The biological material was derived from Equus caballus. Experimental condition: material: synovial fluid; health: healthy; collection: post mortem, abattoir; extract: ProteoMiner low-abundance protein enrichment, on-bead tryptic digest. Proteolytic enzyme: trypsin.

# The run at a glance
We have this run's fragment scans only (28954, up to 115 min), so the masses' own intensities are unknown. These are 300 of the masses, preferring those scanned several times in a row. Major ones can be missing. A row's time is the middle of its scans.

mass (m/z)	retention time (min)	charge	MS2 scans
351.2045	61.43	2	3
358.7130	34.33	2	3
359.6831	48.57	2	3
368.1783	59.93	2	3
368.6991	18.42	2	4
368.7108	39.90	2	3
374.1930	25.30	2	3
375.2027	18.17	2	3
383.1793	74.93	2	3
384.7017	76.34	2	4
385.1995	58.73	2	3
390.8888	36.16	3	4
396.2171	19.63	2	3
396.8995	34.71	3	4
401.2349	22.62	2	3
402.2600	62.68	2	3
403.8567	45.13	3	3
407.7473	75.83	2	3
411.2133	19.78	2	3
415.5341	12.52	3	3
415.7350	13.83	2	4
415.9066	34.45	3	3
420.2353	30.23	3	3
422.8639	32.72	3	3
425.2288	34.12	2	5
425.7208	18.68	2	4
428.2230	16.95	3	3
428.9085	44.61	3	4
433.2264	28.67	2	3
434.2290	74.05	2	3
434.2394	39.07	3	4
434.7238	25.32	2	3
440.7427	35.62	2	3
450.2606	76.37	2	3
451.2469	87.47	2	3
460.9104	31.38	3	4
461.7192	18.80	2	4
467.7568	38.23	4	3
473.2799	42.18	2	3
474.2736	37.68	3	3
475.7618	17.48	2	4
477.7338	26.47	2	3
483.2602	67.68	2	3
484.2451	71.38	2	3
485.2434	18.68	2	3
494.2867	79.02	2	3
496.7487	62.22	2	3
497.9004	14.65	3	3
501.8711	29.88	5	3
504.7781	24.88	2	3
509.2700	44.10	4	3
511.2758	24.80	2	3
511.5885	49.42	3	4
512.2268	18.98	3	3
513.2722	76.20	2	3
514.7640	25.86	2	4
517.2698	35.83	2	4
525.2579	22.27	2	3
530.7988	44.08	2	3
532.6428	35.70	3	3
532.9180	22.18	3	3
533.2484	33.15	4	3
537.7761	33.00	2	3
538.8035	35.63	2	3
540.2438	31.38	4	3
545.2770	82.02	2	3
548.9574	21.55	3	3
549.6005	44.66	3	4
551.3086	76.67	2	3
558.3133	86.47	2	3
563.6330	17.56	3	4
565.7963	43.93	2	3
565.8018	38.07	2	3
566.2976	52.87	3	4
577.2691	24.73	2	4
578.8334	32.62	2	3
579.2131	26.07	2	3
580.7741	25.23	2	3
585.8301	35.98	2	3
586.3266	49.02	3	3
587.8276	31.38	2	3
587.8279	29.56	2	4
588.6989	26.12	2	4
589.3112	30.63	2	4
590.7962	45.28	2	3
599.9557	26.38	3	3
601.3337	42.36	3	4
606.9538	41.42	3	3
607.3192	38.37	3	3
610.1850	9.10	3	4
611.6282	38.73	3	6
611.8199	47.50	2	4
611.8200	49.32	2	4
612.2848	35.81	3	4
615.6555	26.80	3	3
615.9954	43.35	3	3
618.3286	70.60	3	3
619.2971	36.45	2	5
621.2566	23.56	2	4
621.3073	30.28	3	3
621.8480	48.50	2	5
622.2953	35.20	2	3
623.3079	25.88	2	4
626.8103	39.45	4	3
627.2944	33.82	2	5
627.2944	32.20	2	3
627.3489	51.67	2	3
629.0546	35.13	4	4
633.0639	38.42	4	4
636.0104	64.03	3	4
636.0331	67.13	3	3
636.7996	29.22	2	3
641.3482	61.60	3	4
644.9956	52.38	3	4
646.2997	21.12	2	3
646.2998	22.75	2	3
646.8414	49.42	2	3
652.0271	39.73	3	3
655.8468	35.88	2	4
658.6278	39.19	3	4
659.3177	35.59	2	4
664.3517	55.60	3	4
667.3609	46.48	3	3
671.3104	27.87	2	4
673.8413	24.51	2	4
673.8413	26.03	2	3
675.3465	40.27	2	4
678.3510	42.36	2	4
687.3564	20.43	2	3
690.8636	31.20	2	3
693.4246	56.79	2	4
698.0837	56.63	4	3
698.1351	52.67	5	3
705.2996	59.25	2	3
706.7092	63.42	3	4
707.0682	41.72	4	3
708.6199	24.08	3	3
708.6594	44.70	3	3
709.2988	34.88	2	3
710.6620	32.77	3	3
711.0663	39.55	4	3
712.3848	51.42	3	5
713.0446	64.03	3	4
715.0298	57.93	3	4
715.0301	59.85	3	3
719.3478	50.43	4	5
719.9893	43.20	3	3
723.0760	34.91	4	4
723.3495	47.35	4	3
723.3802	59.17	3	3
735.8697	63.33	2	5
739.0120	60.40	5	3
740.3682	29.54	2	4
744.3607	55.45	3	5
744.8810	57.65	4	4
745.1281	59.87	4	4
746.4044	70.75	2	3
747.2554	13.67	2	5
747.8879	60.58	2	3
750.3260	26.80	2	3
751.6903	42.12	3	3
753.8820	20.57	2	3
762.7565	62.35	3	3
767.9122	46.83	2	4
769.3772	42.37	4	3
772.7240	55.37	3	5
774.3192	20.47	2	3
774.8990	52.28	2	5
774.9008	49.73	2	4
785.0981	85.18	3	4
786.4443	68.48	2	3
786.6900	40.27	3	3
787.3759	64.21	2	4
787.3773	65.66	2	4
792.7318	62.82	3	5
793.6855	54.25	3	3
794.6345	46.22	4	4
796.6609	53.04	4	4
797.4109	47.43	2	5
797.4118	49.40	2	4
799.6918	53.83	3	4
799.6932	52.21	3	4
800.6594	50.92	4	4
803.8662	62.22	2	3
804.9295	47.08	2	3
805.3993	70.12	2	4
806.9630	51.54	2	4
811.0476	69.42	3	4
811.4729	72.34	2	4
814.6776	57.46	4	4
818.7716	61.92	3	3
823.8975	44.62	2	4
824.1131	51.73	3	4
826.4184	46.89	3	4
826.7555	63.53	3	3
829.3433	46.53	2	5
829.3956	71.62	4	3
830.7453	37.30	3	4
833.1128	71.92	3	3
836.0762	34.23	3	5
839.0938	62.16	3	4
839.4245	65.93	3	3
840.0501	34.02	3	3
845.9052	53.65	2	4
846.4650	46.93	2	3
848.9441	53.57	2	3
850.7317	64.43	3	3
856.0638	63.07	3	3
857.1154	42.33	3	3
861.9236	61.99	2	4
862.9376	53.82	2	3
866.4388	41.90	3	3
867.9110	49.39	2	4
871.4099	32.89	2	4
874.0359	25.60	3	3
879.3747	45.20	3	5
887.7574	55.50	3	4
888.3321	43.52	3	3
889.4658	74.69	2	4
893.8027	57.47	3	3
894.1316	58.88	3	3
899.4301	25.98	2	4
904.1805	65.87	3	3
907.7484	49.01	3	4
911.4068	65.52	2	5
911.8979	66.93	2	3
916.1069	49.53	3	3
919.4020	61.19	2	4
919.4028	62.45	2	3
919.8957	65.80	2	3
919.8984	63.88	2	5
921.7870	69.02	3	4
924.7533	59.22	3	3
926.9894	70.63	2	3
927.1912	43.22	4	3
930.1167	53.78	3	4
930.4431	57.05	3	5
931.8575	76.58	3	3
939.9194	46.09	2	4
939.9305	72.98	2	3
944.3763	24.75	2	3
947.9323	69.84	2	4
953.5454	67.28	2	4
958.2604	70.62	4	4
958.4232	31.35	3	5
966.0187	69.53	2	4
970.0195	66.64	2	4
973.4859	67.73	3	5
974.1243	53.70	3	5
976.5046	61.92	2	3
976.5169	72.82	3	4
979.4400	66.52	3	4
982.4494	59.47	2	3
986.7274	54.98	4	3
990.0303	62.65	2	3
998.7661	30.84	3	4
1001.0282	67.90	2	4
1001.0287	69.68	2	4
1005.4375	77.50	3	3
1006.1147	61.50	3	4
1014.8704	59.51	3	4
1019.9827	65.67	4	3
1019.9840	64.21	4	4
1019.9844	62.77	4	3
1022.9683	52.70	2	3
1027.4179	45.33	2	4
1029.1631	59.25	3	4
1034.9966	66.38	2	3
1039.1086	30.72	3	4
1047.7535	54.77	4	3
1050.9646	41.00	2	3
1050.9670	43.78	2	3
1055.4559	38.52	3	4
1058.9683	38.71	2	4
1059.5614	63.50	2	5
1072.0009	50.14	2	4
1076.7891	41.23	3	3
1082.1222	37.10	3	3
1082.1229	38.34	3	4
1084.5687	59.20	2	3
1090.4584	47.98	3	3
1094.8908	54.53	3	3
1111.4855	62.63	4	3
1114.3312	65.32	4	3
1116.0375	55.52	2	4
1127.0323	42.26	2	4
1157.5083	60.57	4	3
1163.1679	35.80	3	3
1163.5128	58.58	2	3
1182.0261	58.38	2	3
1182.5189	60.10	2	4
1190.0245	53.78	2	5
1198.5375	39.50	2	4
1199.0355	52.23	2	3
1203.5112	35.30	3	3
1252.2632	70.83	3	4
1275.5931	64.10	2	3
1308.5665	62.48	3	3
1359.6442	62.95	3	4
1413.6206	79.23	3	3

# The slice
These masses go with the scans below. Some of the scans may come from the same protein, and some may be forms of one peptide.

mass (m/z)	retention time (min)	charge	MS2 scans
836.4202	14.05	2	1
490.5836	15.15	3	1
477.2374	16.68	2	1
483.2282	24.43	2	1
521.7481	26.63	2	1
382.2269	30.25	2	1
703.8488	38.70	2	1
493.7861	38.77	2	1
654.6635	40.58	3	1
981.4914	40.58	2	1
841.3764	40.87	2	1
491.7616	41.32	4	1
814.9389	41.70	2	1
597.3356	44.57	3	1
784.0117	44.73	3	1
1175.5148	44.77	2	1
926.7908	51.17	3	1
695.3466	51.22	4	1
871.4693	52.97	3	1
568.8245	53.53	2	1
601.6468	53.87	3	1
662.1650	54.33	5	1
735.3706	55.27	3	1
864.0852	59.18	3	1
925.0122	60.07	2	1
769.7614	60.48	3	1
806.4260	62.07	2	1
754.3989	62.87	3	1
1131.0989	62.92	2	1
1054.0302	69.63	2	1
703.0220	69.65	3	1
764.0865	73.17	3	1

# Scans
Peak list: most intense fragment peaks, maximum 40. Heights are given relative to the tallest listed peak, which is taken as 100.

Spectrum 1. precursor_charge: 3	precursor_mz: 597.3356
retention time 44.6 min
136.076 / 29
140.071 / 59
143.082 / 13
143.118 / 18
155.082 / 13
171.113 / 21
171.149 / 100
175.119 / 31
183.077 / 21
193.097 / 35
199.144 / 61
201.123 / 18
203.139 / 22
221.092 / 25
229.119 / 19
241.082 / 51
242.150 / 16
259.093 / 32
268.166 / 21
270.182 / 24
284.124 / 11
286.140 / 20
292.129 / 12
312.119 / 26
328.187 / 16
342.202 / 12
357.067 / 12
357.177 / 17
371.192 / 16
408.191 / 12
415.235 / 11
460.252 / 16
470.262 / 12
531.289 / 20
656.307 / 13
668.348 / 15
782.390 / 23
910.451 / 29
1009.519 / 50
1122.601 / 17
Rank 1: VVAAVDLIVQNHAGLDR (prob. 99%)
Protein: Fatty acid synthase (FASN, F7DDN1)
Peak annotations: 171.149 a2; 175.119 y1; 199.144 b2; 242.150 internal VAA; 270.182 b3; 286.140 internal AVD; 328.187 internal VDL; 342.202 internal DLI; 357.177 internal AAVD; 460.252 y4; 531.289 y5; 668.348 y6; 782.390 y7; 910.451 y8; 1009.519 y9; 1122.601 y10

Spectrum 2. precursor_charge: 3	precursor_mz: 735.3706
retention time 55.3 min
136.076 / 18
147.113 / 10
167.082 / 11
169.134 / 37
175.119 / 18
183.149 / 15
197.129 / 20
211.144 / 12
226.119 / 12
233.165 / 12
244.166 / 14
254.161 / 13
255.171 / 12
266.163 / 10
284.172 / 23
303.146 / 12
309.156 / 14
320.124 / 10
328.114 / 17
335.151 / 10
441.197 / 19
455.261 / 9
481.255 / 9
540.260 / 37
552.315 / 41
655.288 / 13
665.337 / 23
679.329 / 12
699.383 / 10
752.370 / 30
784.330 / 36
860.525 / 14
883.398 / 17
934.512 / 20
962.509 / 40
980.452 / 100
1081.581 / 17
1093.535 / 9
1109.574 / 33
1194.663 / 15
Rank 1: RPAPQDSPIFLPVEDMSFR selected as M+2 (prob. 90%)
Protein: Fatty acid synthase (FASN, F7DDN1)
Peak annotations: 169.134 internal PV-CO; 175.119 y1; 183.149 internal PI-CO; 197.129 internal PV; 211.144 internal PI; 226.119 internal PQ; 254.161 b2; 441.197 internal PVED; 540.260 y4; 655.288 y5; 665.337 b6; 752.370 b7; 784.330 y6; 883.398 y7; 934.512 a9; 962.509 b9; 980.452 y8; 1081.581 a10; 1093.535 y9; 1109.574 b10

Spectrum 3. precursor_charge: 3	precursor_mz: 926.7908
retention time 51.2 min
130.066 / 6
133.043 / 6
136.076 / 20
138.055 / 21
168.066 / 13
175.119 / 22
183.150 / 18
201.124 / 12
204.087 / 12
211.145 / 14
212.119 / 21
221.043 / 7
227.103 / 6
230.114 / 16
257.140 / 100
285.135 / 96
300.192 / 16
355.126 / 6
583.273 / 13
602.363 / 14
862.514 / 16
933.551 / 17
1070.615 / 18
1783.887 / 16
Rank 1: HFPLEQDQPEEQTEHAFINVLTR (prob. 90%)
Protein: Fatty acid synthase (FASN, F7DDN1)
Peak annotations: 175.119 y1; 183.150 internal PL-CO; 211.145 internal PL; 227.103 internal PE; 230.114 internal QT; 257.140 a2; 285.135 b2; 583.273 internal PLEQD; 602.363 y5; 862.514 y7; 933.551 y8; 1070.615 y9; 1783.887 y15

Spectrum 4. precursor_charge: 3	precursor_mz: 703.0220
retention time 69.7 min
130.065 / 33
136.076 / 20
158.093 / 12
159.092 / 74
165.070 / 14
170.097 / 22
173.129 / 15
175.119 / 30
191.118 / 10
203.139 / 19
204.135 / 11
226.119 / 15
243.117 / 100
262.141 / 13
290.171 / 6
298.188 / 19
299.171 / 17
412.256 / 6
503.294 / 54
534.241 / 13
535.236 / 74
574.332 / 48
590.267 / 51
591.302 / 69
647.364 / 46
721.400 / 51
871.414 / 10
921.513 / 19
Rank 1: QGLLSQDEWESLFAGASLR (prob. 90%)
Protein: Fatty acid synthase (FASN, F7DDN1)
Peak annotations: 158.093 a2; 159.092 W immonium; 175.119 y1; 299.171 b3; 412.256 b4; 503.294 y5; 574.332 y6; 721.400 y7; 871.414 b8; 921.513 y9

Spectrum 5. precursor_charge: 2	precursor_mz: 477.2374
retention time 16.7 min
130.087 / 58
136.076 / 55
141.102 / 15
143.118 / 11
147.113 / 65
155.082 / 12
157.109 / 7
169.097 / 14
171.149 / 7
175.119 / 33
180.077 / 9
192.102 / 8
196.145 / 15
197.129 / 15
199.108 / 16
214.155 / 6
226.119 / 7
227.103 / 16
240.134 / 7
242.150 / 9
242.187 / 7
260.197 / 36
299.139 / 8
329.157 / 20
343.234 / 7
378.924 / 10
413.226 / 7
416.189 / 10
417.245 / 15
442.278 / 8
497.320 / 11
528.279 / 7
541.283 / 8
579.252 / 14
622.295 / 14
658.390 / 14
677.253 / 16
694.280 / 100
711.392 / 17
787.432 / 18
Rank 1: RGDSYDLK (prob. 99%)
Protein: Proto-oncogene vav (VAV1, F6VK33)
Peak annotations: 130.087 y1-NH3; 136.076 Y immonium; 147.113 y1; 242.187 y2-H2O; 260.197 y2; 329.157 b3; 416.189 b4; 579.252 b5; 677.253 b6-NH3; 694.280 b6

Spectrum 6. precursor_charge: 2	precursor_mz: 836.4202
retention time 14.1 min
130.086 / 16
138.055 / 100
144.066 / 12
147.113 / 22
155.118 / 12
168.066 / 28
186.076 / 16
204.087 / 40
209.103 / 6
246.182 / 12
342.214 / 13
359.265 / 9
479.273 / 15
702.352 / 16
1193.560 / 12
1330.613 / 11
Rank 1: KAAAHSDSSSQQDLVK (prob. 90%)
Protein: Fatty acid synthase (FASN, F7DDN1)
Peak annotations: 130.086 y1-NH3; 147.113 y1; 246.182 y2; 342.214 b4; 359.265 y3; 479.273 b5; 1193.560 y11; 1330.613 y12

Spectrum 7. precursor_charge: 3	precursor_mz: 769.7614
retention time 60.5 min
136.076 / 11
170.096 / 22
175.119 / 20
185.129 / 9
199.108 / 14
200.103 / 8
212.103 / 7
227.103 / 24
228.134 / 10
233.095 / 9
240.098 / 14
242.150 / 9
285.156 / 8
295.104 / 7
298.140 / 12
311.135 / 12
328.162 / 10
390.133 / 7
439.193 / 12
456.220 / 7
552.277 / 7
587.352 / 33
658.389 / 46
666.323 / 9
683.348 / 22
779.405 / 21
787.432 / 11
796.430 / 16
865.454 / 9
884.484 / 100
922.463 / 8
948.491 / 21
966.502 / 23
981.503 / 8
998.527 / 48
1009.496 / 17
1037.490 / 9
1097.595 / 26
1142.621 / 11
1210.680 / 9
Rank 1: QQAQLNLSTLLVNPEAPTLTR (prob. 99%)
Protein: Fatty acid synthase (FASN, F7DDN1)
Peak annotations: 175.119 y1; 199.108 internal PT; 200.103 internal QA; 212.103 internal NP; 227.103 internal PE; 228.134 internal LN; 240.098 b2-NH3; 242.150 internal QL; 298.140 internal PEA; 311.135 b3-NH3; 328.162 b3; 439.193 b4-NH3; 456.220 b4; 552.277 b5-NH3; 587.352 y5; 658.389 y6; 666.323 b6-NH3; 683.348 b6; 779.405 b7-NH3; 787.432 y7; 796.430 b7; 865.454 b8-H2O; 884.484 y8; 966.502 b9-H2O; 981.503 y9-NH3; 998.527 y9; 1097.595 b10; 1210.680 b11

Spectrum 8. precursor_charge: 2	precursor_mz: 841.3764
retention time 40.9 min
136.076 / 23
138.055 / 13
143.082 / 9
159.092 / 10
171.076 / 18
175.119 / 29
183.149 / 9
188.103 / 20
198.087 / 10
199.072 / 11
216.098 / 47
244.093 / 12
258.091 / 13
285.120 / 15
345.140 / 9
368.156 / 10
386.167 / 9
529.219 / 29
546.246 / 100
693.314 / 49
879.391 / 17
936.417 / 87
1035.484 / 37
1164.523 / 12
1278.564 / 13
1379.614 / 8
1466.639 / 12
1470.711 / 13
Rank 1: NTSTNEVGWFPC(+57.02)NR (prob. 99%)
Protein: Proto-oncogene vav (VAV1, F6VK33)
Peak annotations: 159.092 W immonium; 175.119 y1; 188.103 a2; 198.087 b2-H2O; 199.072 b2-NH3; 216.098 b2; 244.093 internal NE; 258.091 internal PC(+57.02); 285.120 b3-H2O; 345.140 internal TNE; 386.167 b4-H2O; 529.219 y4-NH3; 546.246 y4; 693.314 y5; 879.391 y6; 936.417 y7; 1035.484 y8; 1164.523 y9; 1278.564 y10; 1379.614 y11; 1466.639 y12

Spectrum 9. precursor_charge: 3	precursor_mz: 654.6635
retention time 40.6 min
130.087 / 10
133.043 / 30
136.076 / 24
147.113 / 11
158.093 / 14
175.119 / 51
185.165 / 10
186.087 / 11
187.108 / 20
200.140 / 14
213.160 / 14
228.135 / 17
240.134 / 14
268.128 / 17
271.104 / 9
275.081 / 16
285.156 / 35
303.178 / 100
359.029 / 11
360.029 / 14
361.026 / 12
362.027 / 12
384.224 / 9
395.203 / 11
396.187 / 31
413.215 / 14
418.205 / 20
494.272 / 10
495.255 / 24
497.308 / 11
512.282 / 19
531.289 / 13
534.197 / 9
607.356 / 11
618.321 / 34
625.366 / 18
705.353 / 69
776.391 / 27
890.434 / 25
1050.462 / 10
Rank 1: QGVQVLVSTC(+57.02)NASSLDGAR (prob. 99%)
Protein: Fatty acid synthase (FASN, F7DDN1)
Peak annotations: 133.043 C(cam) immonium; 158.093 a2; 175.119 y1; 185.165 internal VL-CO; 186.087 b2; 187.108 internal VS; 200.140 internal VQ-CO; 213.160 internal VL; 228.135 internal VQ; 268.128 b3-NH3; 275.081 internal C(+57.02)N; 285.156 b3; 303.178 y3; 384.224 internal GVQV; 395.203 b4-H2O; 396.187 b4-NH3; 413.215 b4; 418.205 y4; 494.272 b5-H2O; 495.255 b5-NH3; 512.282 b5; 531.289 y5; 607.356 b6-H2O; 618.321 y6; 625.366 b6; 705.353 y7; 776.391 y8; 890.434 y9; 1050.462 y10

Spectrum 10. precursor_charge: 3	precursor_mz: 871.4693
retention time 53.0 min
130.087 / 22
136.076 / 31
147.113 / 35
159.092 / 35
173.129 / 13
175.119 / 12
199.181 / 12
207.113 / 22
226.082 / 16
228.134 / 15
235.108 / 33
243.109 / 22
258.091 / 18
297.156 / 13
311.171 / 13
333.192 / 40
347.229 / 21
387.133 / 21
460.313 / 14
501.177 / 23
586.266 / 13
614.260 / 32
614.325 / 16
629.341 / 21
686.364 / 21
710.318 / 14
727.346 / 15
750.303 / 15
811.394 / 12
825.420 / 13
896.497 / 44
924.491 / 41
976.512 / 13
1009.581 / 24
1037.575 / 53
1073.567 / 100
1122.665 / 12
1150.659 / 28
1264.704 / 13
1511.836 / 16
Rank 1: LSQERPNVLLNQFPC(+57.02)ENLLTVK (prob. 99%)
Protein: Tubulin tyrosine ligase like 12 (TTLL12, F6WRP1)
Peak annotations: 130.087 y1-NH3; 147.113 y1; 173.129 a2; 228.134 internal LN; 243.109 internal NQ; 258.091 internal PC(+57.02); 311.171 b3-H2O; 347.229 y3; 387.133 internal PC(+57.02)E; 460.313 y4; 501.177 internal PC(+57.02)EN; 614.260 internal PC(+57.02)ENL; 614.325 b5; 727.346 internal PC(+57.02)ENLL; 825.420 b7; 896.497 a8; 924.491 b8; 976.512 y8; 1009.581 a9; 1037.575 b9; 1073.567 y9; 1122.665 a10; 1150.659 b10; 1264.704 b11

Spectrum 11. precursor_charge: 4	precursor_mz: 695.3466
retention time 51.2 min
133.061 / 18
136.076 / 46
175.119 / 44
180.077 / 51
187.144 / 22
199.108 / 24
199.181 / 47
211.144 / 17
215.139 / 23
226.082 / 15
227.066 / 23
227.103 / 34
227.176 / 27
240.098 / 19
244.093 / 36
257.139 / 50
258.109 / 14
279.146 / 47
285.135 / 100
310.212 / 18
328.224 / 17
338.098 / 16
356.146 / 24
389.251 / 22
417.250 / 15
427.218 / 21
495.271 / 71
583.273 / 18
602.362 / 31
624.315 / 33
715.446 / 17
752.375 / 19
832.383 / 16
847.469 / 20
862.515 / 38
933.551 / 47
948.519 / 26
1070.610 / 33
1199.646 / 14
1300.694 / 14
The same neutral mass as scan 3, at another charge and at about the same time. Recurring here: that scan's b2, y1, y5, y7, y8 and y9.
Rank 1: HFPLEQDQPEEQTEHAFINVLTR (prob. 99%)
Protein: Fatty acid synthase (FASN, F7DDN1)
Peak annotations: 175.119 y1; 187.144 internal LT-CO; 199.108 internal PE-CO; 211.144 internal PL; 215.139 internal LT; 227.103 internal PE; 240.098 internal EQ-H2O; 244.093 internal QD; 257.139 a2; 258.109 internal EQ; 285.135 b2; 356.146 internal PEE; 389.251 y3; 495.271 b4; 583.273 internal PLEQD; 602.362 y5; 624.315 b5; 715.446 y6; 752.375 b6; 862.515 y7; 933.551 y8; 1070.610 y9; 1199.646 y10; 1300.694 y11

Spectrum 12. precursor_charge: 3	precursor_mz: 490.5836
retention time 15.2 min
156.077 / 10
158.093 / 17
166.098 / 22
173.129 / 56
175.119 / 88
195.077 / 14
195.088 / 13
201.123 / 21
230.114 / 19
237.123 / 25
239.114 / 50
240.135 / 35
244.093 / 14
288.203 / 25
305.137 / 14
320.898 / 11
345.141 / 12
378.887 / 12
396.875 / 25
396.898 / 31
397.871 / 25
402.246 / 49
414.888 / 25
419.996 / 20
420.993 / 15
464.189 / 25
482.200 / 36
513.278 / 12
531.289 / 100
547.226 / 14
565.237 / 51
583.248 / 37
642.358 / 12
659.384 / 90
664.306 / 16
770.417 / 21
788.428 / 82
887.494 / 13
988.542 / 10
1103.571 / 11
Rank 1: HTQDTVEKENLR (prob. 99%)
Protein: Proto-oncogene vav (VAV1, F6VK33)
Peak annotations: 158.093 y1-NH3; 173.129 internal TV-CO; 175.119 y1; 201.123 internal TV; 230.114 internal TQ; 239.114 b2; 244.093 internal QD; 288.203 y2; 345.141 internal TQD; 402.246 y3; 464.189 b4-H2O; 482.200 b4; 513.278 y4-H2O; 531.289 y4; 565.237 b5-H2O; 583.248 b5; 642.358 y5-NH3; 659.384 y5; 664.306 b6-H2O; 770.417 y6-H2O; 788.428 y6; 887.494 y7; 988.542 y8; 1103.571 y9

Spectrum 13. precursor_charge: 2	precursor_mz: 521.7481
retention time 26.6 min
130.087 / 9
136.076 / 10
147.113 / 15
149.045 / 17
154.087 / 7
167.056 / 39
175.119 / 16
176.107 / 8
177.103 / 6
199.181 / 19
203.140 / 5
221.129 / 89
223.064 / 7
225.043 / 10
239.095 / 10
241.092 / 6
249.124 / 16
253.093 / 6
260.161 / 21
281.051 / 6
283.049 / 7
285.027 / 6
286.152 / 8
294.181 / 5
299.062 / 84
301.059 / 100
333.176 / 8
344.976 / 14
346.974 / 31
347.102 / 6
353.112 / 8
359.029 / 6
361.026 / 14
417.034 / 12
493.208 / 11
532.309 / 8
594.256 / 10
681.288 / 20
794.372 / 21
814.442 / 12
Rank 1: TFLSTC(+57.02)GEK (prob. 99%)
Protein: Proto-oncogene vav (VAV1, F6VK33)
Peak annotations: 130.087 y1-NH3; 147.113 y1; 221.129 a2; 249.124 b2; 333.176 y3; 347.102 internal C(+57.02)GE; 493.208 y4; 594.256 y5; 681.288 y6; 794.372 y7

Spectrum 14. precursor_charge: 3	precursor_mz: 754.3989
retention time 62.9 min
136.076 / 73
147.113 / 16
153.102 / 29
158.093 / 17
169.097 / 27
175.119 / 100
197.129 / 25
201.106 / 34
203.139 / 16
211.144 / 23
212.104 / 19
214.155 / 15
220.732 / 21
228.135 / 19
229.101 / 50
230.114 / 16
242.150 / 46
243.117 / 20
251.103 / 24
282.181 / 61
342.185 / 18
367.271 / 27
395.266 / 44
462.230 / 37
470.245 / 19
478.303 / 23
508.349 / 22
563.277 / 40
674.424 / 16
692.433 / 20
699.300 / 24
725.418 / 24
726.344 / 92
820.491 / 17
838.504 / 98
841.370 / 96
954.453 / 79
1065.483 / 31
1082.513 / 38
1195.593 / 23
Rank 1: IPALLTTQPMLQLDYTATDR (prob. 99%)
Protein: Fatty acid synthase (FASN, F7DDN1)
Peak annotations: 136.076 Y immonium; 158.093 y1-NH3; 169.097 internal PA; 175.119 y1; 201.106 internal PM-CO; 211.144 b2; 212.104 internal TQ-H2O; 214.155 internal LQ-CO; 229.101 internal PM; 230.114 internal TQ; 242.150 internal LQ; 282.181 b3; 342.185 internal PML; 367.271 a4; 395.266 b4; 462.230 y4; 470.245 internal QPML; 508.349 b5; 563.277 y5; 692.433 b7-H2O; 726.344 y6; 820.491 b8-H2O; 838.504 b8; 841.370 y7; 954.453 y8; 1065.483 y9-NH3; 1082.513 y9; 1195.593 y10

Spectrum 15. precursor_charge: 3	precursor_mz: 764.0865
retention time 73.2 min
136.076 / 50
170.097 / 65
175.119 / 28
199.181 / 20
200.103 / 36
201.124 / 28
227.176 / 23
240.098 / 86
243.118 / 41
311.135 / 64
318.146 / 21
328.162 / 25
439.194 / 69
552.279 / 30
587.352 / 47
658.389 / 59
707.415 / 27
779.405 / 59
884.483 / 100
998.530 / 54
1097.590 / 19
Compared with scan 7, this peptide measures about 17.02 Da lighter. Shared peaks include scan 7's y1, y5, y6, y8 and y9. Shifted by that mass: scan 7's b3 to 311.135, b4 to 439.194, b7 to 779.405.
Rank 1: (-17.03)-QQAQLNLSTLLVNPEAPTLTR (prob. 99%)
Protein: Fatty acid synthase (FASN, F7DDN1)
Peak annotations: 175.119 y1; 199.181 internal LL-CO; 200.103 internal QA; 201.124 internal LS; 227.176 internal LL; 240.098 b2; 311.135 b3; 328.162 internal QAQ; 439.194 b4; 552.279 b5; 587.352 y5; 658.389 y6; 779.405 b7; 884.483 y8; 998.530 y9; 1097.590 y10

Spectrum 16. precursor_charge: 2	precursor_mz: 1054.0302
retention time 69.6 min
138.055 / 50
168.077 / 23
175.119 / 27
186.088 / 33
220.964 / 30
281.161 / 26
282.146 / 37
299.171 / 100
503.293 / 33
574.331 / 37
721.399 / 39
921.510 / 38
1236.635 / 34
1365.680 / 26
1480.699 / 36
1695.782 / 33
Same neutral mass as scan 4, in a different charge state and at about the same time. The peaks in common include that scan's b3, y1, y5, y6, y7 and y9.
Rank 1: QGLLSQDEWESLFAGASLR (prob. 99%)
Protein: Fatty acid synthase (FASN, F7DDN1)
Peak annotations: 168.077 b2-H2O; 175.119 y1; 186.088 b2; 281.161 b3-H2O; 282.146 b3-NH3; 299.171 b3; 503.293 y5; 574.331 y6; 721.399 y7; 921.510 y9; 1236.635 y11; 1365.680 y12; 1480.699 y13; 1695.782 y15

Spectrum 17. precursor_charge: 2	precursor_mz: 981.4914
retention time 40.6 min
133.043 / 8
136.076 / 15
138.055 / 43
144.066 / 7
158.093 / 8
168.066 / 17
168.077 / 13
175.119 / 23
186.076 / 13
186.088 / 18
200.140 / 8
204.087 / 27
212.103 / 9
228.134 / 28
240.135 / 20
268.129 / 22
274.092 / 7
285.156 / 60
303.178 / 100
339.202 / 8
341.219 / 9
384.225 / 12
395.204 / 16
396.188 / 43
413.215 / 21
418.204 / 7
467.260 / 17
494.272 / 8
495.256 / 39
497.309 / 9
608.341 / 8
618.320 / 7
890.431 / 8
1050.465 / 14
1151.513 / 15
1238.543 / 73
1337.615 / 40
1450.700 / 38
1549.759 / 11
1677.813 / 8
Same neutral mass as scan 9, in a different charge state and at about the same time. The peaks in common include that scan's b3, b4, y1, y3, y4, y6, y9 and y10.
Rank 1: QGVQVLVSTC(+57.02)NASSLDGAR (prob. 99%)
Protein: Fatty acid synthase (FASN, F7DDN1)
Peak annotations: 133.043 C(cam) immonium; 158.093 a2; 168.077 b2-H2O; 175.119 y1; 186.088 b2; 200.140 internal VQ-CO; 228.134 internal VQ; 268.129 b3-NH3; 285.156 b3; 303.178 y3; 341.219 internal QVL; 384.225 internal GVQV; 395.204 b4-H2O; 396.188 b4-NH3; 413.215 b4; 418.204 y4; 494.272 b5-H2O; 495.256 b5-NH3; 608.341 b6-NH3; 618.320 y6; 890.431 y9; 1050.465 y10; 1151.513 y11; 1238.543 y12; 1337.615 y13; 1450.700 y14; 1549.759 y15; 1677.813 y16

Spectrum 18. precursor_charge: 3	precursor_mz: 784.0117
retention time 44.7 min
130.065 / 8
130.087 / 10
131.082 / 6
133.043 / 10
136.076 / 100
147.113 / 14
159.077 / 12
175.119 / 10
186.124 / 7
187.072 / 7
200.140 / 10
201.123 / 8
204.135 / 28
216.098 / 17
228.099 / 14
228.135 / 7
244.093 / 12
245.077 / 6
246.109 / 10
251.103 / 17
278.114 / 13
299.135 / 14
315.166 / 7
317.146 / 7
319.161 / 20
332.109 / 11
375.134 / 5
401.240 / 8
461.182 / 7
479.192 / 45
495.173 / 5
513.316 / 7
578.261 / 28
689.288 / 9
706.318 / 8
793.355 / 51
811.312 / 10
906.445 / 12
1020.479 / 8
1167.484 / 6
Rank 1: TGSAYSEDLGADYNLSQVC(+57.02)DGK (prob. 99%)
Protein: Fatty acid synthase (FASN, F7DDN1)
Peak annotations: 130.087 y1-NH3; 131.082 a2; 133.043 C(cam) immonium; 136.076 Y immonium; 147.113 y1; 159.077 b2; 186.124 y2-H2O; 187.072 internal AD; 200.140 internal NL-CO; 201.123 internal LS; 204.135 y2; 216.098 internal SQ; 228.099 b3-H2O; 228.135 internal NL; 244.093 internal GAD; 245.077 internal ED; 246.109 b3; 251.103 internal YS; 278.114 internal YN; 299.135 b4-H2O; 315.166 internal NLS; 317.146 b4; 319.161 y3; 332.109 internal SED; 375.134 internal VC(+57.02)D; 461.182 y4-H2O; 479.192 y4; 495.173 internal YSED; 578.261 y5; 689.288 y6-NH3; 706.318 y6; 793.355 y7; 811.312 b8; 1020.479 y9; 1167.484 b12

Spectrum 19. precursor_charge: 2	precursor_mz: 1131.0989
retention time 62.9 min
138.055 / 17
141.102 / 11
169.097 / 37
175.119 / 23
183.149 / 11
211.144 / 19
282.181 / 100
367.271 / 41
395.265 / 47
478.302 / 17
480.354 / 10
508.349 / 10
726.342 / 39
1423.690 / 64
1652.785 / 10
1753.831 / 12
The same neutral mass as scan 14, in a different charge state and at about the same time. Shared peaks include scan 14's b2, b3, b4, b5, y1 and y6.
Rank 1: IPALLTTQPMLQLDYTATDR (prob. 90%)
Protein: Fatty acid synthase (FASN, F7DDN1)
Peak annotations: 141.102 internal PA-CO; 169.097 internal PA; 175.119 y1; 183.149 a2; 211.144 b2; 282.181 b3; 367.271 a4; 395.265 b4; 480.354 a5; 508.349 b5; 726.342 y6; 1423.690 y12; 1652.785 y14; 1753.831 y15

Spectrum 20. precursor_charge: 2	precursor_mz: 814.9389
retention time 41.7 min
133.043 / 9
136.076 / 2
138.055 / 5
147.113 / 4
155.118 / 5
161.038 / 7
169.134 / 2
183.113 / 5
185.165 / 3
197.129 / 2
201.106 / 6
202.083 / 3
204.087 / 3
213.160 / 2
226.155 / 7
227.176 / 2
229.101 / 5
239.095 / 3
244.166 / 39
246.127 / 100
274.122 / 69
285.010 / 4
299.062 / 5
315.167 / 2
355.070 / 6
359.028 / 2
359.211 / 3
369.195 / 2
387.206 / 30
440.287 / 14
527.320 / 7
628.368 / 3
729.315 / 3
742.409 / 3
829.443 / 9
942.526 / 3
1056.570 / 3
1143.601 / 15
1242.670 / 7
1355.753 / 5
Rank 1: C(+57.02)ILVSNLSNTSPVPK (prob. 99%)
Protein: Fatty acid synthase (FASN, F7DDN1)
Peak annotations: 133.043 a1; 147.113 y1; 169.134 internal PV-CO; 185.165 internal LV-CO; 197.129 internal PV; 202.083 internal SN; 213.160 internal LV; 226.155 y2-H2O; 227.176 internal IL; 244.166 y2; 246.127 a2; 274.122 b2; 315.167 internal SNL; 359.211 a3; 369.195 b3-H2O; 387.206 b3; 440.287 y4; 527.320 y5; 628.368 y6; 742.409 y7; 829.443 y8; 942.526 y9; 1056.570 y10; 1143.601 y11; 1242.670 y12; 1355.753 y13

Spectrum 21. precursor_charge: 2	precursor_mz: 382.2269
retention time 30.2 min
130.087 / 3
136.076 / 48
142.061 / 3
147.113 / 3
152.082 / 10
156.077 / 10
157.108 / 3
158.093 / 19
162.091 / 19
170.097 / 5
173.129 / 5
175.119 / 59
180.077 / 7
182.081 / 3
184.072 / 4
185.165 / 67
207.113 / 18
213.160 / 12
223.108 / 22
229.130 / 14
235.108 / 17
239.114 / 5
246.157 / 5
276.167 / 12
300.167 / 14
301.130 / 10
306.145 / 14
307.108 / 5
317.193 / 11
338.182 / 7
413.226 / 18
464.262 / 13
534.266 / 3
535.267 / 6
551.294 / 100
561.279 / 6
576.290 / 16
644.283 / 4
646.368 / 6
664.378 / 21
Rank 1: VLSFAAR (prob. 99%)
Protein: Fatty acid synthase (FASN, F7DDN1)
Peak annotations: 157.108 y1-H2O; 158.093 y1-NH3; 175.119 y1; 185.165 a2; 207.113 internal SF-CO; 213.160 b2; 229.130 y2-NH3; 235.108 internal SF; 246.157 y2; 300.167 y3-NH3; 306.145 internal SFA; 317.193 y3; 464.262 y4; 534.266 y5-NH3; 551.294 y5; 646.368 y6-H2O; 664.378 y6

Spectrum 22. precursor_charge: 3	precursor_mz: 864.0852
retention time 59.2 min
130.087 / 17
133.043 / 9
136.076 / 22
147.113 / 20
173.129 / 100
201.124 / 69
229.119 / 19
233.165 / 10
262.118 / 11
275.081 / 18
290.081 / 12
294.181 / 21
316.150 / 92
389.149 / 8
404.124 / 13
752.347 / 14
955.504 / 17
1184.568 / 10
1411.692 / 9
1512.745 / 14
Rank 1: SLDLFNC(+57.02)EVTNLNDYRENVFK (prob. 90%)
Protein: Acidic leucine-rich nuclear phosphoprotein 32 family member (ANP32A, A0A3Q2LJD3)
Peak annotations: 130.087 y1-NH3; 133.043 C(cam) immonium; 136.076 Y immonium; 147.113 y1; 173.129 a2; 201.124 b2; 229.119 internal LD; 262.118 internal FN; 275.081 internal NC(+57.02); 290.081 internal C(+57.02)E; 294.181 y2; 316.150 b3; 389.149 internal C(+57.02)EV; 404.124 internal NC(+57.02)E; 955.504 y7; 1184.568 y9; 1411.692 y11; 1512.745 y12

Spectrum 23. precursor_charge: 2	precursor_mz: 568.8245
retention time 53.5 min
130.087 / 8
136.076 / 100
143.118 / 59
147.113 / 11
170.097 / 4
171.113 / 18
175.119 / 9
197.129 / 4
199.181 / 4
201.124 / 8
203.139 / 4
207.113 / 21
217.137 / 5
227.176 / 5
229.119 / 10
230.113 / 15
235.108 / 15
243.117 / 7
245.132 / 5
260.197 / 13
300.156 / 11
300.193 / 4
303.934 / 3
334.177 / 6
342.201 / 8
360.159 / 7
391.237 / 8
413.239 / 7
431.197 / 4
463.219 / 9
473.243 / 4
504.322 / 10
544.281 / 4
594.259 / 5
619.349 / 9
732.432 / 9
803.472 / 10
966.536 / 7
Rank 1: AVYAIDLMLK (prob. 99%)
Protein: Tubulin tyrosine ligase like 12 (TTLL12, F6WRP1)
Peak annotations: 130.087 y1-NH3; 136.076 Y immonium; 143.118 a2; 147.113 y1; 171.113 b2; 201.124 internal ID-CO; 207.113 internal YA-CO; 217.137 internal LM-CO; 229.119 internal ID; 235.108 internal YA; 245.132 internal LM; 260.197 y2; 300.156 internal AID; 334.177 b3; 342.201 internal IDL; 360.159 internal DLM; 391.237 y3; 413.239 internal AIDL; 463.219 internal YAID; 473.243 internal IDLM; 504.322 y4; 619.349 y5; 732.432 y6; 803.472 y7; 966.536 y8

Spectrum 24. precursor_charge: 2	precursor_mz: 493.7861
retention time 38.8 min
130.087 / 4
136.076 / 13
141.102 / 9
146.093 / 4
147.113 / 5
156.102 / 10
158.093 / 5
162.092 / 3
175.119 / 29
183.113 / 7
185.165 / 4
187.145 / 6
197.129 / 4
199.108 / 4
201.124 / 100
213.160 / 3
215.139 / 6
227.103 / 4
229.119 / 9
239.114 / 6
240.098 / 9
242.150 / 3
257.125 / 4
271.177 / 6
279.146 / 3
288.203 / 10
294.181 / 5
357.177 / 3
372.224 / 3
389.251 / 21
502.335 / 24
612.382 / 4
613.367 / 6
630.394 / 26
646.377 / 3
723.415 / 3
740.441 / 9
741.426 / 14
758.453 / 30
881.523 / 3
Rank 1: DIQQLTLR (prob. 99%)
Protein: Fatty acid synthase (FASN, F7DDN1)
Peak annotations: 158.093 y1-NH3; 175.119 y1; 187.145 internal LT-CO; 197.129 internal LT-H2O; 201.124 a2; 215.139 internal LT; 229.119 b2; 242.150 internal IQ; 257.125 internal QQ; 271.177 y2-NH3; 288.203 y2; 357.177 b3; 372.224 y3-NH3; 389.251 y3; 502.335 y4; 612.382 y5-H2O; 613.367 y5-NH3; 630.394 y5; 740.441 y6-H2O; 741.426 y6-NH3; 758.453 y6

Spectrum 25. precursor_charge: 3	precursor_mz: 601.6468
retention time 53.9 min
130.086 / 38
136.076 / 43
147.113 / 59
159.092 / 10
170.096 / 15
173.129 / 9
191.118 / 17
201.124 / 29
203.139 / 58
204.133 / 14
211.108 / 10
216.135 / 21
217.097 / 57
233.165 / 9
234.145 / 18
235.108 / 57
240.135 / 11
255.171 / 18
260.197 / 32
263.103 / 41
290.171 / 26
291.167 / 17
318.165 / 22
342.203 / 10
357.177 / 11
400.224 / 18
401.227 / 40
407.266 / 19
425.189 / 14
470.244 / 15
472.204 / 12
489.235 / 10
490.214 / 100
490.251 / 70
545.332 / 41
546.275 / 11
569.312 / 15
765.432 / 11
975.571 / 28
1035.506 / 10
Rank 1: FDLSNNHPLGMAVFLK (prob. 90%)
Protein: Fatty acid synthase (FASN, F7DDN1)
Peak annotations: 130.086 y1-NH3; 147.113 y1; 204.133 y3²⁺; 235.108 a2; 260.197 y2; 263.103 b2; 407.266 y3; 470.244 internal PLGMA; 569.312 internal PLGMAV; 765.432 y7; 975.571 y9

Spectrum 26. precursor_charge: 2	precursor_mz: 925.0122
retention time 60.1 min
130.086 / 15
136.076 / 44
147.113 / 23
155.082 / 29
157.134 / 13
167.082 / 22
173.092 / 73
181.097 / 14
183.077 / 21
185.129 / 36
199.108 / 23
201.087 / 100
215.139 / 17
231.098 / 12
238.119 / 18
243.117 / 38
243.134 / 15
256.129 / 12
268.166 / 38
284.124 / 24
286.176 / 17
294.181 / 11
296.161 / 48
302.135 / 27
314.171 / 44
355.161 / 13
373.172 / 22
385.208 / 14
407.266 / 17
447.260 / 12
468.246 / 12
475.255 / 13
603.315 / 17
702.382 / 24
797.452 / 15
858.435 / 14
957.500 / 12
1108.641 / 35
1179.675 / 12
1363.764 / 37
Rank 1: EALATPSAPTLYQVFIK (prob. 99%)
Protein: Proto-oncogene vav (VAV1, F6VK33)
Peak annotations: 130.086 y1-NH3; 136.076 Y immonium; 147.113 y1; 157.134 internal AL-CO; 173.092 a2; 181.097 internal TP-H2O; 183.077 b2-H2O; 185.129 internal AL; 199.108 internal TP; 201.087 b2; 215.139 internal TL; 238.119 internal PSA-H2O; 256.129 internal PSA; 286.176 a3; 296.161 b3-H2O; 314.171 b3; 385.208 b4; 407.266 y3; 468.246 b5-H2O; 475.255 internal PTLY; 603.315 internal PTLYQ; 702.382 internal PTLYQV; 797.452 y6; 1108.641 y9; 1179.675 y10; 1363.764 y12

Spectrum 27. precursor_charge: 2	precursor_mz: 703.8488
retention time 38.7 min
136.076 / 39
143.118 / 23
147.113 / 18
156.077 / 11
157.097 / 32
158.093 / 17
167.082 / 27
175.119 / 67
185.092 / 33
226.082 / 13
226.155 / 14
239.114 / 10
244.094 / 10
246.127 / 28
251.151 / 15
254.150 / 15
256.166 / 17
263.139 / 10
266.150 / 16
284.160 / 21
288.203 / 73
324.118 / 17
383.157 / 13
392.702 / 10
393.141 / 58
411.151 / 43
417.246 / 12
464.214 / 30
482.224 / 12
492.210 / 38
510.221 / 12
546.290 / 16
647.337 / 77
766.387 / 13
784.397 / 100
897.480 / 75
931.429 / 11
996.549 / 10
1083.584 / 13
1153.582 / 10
Rank 1: (-17.03)-QDPSVLHTEELR (prob. 98%)
Protein: Hsc70-interacting protein-like protein (A0A3Q2HLY5)
Peak annotations: 157.097 internal PS-CO; 158.093 y1-NH3; 167.082 internal PS-H2O; 175.119 y1; 185.092 internal PS; 239.114 internal HT; 251.151 internal LH; 266.150 internal PSV-H2O; 284.160 internal PSV; 288.203 y2; 324.118 b3; 383.157 a4; 392.702 y6²⁺; 393.141 b4-H2O; 411.151 b4; 417.246 y3; 482.224 a5; 492.210 b5-H2O; 510.221 b5; 546.290 y4; 647.337 y5; 766.387 y6-H2O; 784.397 y6; 897.480 y7; 996.549 y8; 1083.584 y9

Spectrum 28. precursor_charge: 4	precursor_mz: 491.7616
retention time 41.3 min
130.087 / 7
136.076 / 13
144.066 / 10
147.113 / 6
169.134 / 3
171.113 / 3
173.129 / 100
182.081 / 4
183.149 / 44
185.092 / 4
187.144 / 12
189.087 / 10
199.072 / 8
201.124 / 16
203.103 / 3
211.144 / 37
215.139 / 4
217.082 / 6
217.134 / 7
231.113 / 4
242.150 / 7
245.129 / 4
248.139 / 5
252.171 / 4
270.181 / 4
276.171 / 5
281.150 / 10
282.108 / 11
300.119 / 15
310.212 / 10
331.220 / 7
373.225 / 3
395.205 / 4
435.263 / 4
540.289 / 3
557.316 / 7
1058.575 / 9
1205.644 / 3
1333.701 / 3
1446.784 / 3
Rank 1: SLDTTLQFPFKEPERR (prob. 90%)
Protein: Proto-oncogene vav (VAV1, F6VK33)
Peak annotations: 173.129 a2; 201.124 b2; 331.220 y2; 373.225 internal PFK; 540.289 y4-NH3; 557.316 y4; 1058.575 y8; 1205.644 y9; 1333.701 y10; 1446.784 y11

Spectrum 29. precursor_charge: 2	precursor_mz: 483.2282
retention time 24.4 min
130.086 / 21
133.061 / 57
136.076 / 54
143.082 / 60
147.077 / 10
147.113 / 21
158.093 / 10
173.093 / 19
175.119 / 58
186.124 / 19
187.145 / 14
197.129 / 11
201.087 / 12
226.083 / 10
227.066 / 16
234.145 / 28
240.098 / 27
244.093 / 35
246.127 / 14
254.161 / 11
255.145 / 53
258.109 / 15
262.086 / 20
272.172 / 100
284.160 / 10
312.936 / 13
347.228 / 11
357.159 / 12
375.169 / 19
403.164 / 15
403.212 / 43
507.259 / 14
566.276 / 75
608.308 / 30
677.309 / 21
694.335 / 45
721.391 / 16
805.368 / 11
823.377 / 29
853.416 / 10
Rank 1: AAEQYMPR (prob. 99%)
Protein: Fatty acid synthase (FASN, F7DDN1)
Peak annotations: 136.076 Y immonium; 143.082 b2; 158.093 y1-NH3; 173.093 internal AE-CO; 175.119 y1; 201.087 internal AE; 240.098 internal EQ-H2O; 254.161 y2-H2O; 255.145 y2-NH3; 258.109 internal EQ; 272.172 y2; 403.212 y3; 566.276 y4; 677.309 y5-NH3; 694.335 y5; 805.368 y6-H2O; 823.377 y6
Likely also present: DQITC(+57.02)ISK [z=2] - 147.113 y1; 234.145 y2; 244.093 b2; 347.228 y3; 507.259 y4; 608.308 y5; 721.391 y6

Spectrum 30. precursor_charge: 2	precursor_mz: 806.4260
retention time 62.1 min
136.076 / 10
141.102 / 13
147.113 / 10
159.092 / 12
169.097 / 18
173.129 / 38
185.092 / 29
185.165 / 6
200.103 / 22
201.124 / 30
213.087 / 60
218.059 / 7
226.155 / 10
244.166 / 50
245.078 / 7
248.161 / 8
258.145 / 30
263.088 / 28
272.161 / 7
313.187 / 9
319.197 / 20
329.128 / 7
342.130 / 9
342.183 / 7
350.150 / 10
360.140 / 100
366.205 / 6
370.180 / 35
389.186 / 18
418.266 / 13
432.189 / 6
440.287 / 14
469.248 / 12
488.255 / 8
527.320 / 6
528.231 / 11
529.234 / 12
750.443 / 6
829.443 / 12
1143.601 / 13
Against scan 20, the neutral mass is about 17.03 Da lighter. Shared peaks include scan 20's y1, y2, y4, y5, y8 and y11. Moved by the same mass: scan 20's b3 to 370.180.
Rank 1: C(+39.99)ILVSNLSNTSPVPK (prob. 70%)
Protein: Fatty acid synthase (FASN, F7DDN1), if the peptide is right
Peak annotations: 147.113 y1; 226.155 y2-H2O; 244.166 y2; 342.183 a3; 370.180 b3; 440.287 y4; 469.248 b4; 527.320 y5; 829.443 y8; 1143.601 y11

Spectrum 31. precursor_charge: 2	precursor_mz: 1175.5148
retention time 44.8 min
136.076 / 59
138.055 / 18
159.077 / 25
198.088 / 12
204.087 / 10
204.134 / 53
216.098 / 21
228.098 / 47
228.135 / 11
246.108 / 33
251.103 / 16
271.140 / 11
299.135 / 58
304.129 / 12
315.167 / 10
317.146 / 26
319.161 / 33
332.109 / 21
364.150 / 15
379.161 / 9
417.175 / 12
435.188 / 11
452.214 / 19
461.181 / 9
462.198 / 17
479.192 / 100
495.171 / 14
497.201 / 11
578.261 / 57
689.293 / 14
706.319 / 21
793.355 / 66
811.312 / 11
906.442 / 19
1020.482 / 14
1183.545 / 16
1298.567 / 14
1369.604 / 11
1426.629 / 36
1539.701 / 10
The same neutral mass as scan 18, at another charge and at about the same time. The peaks in common include that scan's b8, y2, y3, y4, y5, y6, y7 and y9.
Rank 1: TGSAYSEDLGADYNLSQVC(+57.02)DGK (prob. 99%)
Protein: Fatty acid synthase (FASN, F7DDN1)
Peak annotations: 136.076 Y immonium; 159.077 b2; 198.088 internal SQ-H2O; 204.134 y2; 216.098 internal SQ; 228.098 b3-H2O; 228.135 internal NL; 246.108 b3; 251.103 internal YS; 299.135 b4-H2O; 315.167 internal NLS; 317.146 b4; 319.161 y3; 332.109 internal SED; 379.161 internal GSAY; 461.181 y4-H2O; 462.198 b5-H2O; 479.192 y4; 495.171 internal YSED; 578.261 y5; 689.293 y6-NH3; 706.319 y6; 793.355 y7; 811.312 b8; 906.442 y8; 1020.482 y9; 1183.545 y10; 1298.567 y11; 1369.604 y12; 1426.629 y13; 1539.701 y14

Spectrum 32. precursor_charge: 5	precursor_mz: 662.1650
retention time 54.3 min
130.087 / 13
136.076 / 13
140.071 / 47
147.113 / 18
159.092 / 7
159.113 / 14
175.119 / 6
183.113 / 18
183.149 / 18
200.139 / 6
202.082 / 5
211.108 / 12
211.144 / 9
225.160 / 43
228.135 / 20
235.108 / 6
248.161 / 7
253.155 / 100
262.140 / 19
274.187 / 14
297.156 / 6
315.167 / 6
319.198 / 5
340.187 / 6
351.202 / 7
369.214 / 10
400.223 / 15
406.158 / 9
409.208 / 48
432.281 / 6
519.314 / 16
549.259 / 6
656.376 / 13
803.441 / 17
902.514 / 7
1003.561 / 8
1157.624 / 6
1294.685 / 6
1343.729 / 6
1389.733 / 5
Rank 1: LNSVQSSERPLFLVHPIEGSITVFHSLATK (prob. 90%)
Protein: Fatty acid synthase (FASN, F7DDN1)
Peak annotations: 130.087 y1-NH3; 147.113 y1; 200.139 a2; 211.108 b2-NH3; 228.135 b2; 248.161 y2; 297.156 b3-H2O; 315.167 b3; 319.198 y3; 340.187 internal PIE; 432.281 y4; 519.314 y5; 656.376 y6; 803.441 y7; 902.514 y8; 1003.561 y9; 1389.733 y13

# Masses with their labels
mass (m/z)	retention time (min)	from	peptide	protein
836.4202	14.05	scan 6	KAAAHSDSSSQQDLVK	FASN
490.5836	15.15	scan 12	HTQDTVEKENLR	VAV1
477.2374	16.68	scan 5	RGDSYDLK	VAV1
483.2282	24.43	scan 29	AAEQYMPR	FASN
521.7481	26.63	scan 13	TFLSTC(+57.02)GEK	VAV1
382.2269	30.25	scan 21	VLSFAAR	FASN
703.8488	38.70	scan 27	(-17.03)-QDPSVLHTEELR	Hsc70-interacting protein-like protein (A0A3Q2HLY5)
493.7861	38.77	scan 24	DIQQLTLR	FASN
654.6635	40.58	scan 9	QGVQVLVSTC(+57.02)NASSLDGAR	FASN
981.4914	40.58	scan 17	QGVQVLVSTC(+57.02)NASSLDGAR	FASN
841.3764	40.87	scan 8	NTSTNEVGWFPC(+57.02)NR	VAV1
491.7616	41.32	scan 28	SLDTTLQFPFKEPERR	VAV1
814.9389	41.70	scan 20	C(+57.02)ILVSNLSNTSPVPK	FASN
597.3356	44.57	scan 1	VVAAVDLIVQNHAGLDR	FASN
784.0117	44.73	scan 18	TGSAYSEDLGADYNLSQVC(+57.02)DGK	FASN
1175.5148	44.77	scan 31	TGSAYSEDLGADYNLSQVC(+57.02)DGK	FASN
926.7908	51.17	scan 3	HFPLEQDQPEEQTEHAFINVLTR	FASN
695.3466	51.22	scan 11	HFPLEQDQPEEQTEHAFINVLTR	FASN
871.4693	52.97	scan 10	LSQERPNVLLNQFPC(+57.02)ENLLTVK	TTLL12
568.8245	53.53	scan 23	AVYAIDLMLK	TTLL12
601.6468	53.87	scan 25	FDLSNNHPLGMAVFLK	FASN
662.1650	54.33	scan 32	LNSVQSSERPLFLVHPIEGSITVFHSLATK	FASN
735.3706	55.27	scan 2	RPAPQDSPIFLPVEDMSFR selected as M+2	FASN
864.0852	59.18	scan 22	SLDLFNC(+57.02)EVTNLNDYRENVFK	ANP32A
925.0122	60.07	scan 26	EALATPSAPTLYQVFIK	VAV1
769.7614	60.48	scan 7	QQAQLNLSTLLVNPEAPTLTR	FASN
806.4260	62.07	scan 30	C(+39.99)ILVSNLSNTSPVPK (uncertain)	FASN, if the peptide is right
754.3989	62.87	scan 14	IPALLTTQPMLQLDYTATDR	FASN
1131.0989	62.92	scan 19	IPALLTTQPMLQLDYTATDR	FASN
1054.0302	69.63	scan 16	QGLLSQDEWESLFAGASLR	FASN
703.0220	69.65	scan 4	QGLLSQDEWESLFAGASLR	FASN
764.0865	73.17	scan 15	(-17.03)-QQAQLNLSTLLVNPEAPTLTR	FASN

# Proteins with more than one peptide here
- Scans 1, 2, 3, 4, 6, 7, 9, 11, 14, 15, 16, 17, 18, 19, 20, 21, 24, 25, 29, 31 and 32: 15 peptides of Fatty acid synthase (FASN, F7DDN1). These scans cover residues 1338-1357, 1452-1470, 1488-1506, 1553-1567, 1598-1620, 1854-1869, 2017-2035, 2197-2212, 2261-2268, 2296-2346, 2480-2496, 2498-2504, 2512-2519 and 2533-2554 of its 2594 residues. Scan 30 may belong here too.
- Scans 5, 8, 12, 13, 26 and 28: 6 peptides of Proto-oncogene vav (VAV1, F6VK33). These scans cover residues 77-85, 256-272, 346-357, 437-444, 641-654 and 756-771 of its 845 residues.
- Scans 10 and 23: 2 peptides of Tubulin tyrosine ligase like 12 (TTLL12, F6WRP1). These scans cover residues 361-382 and 593-602 of its 658 residues.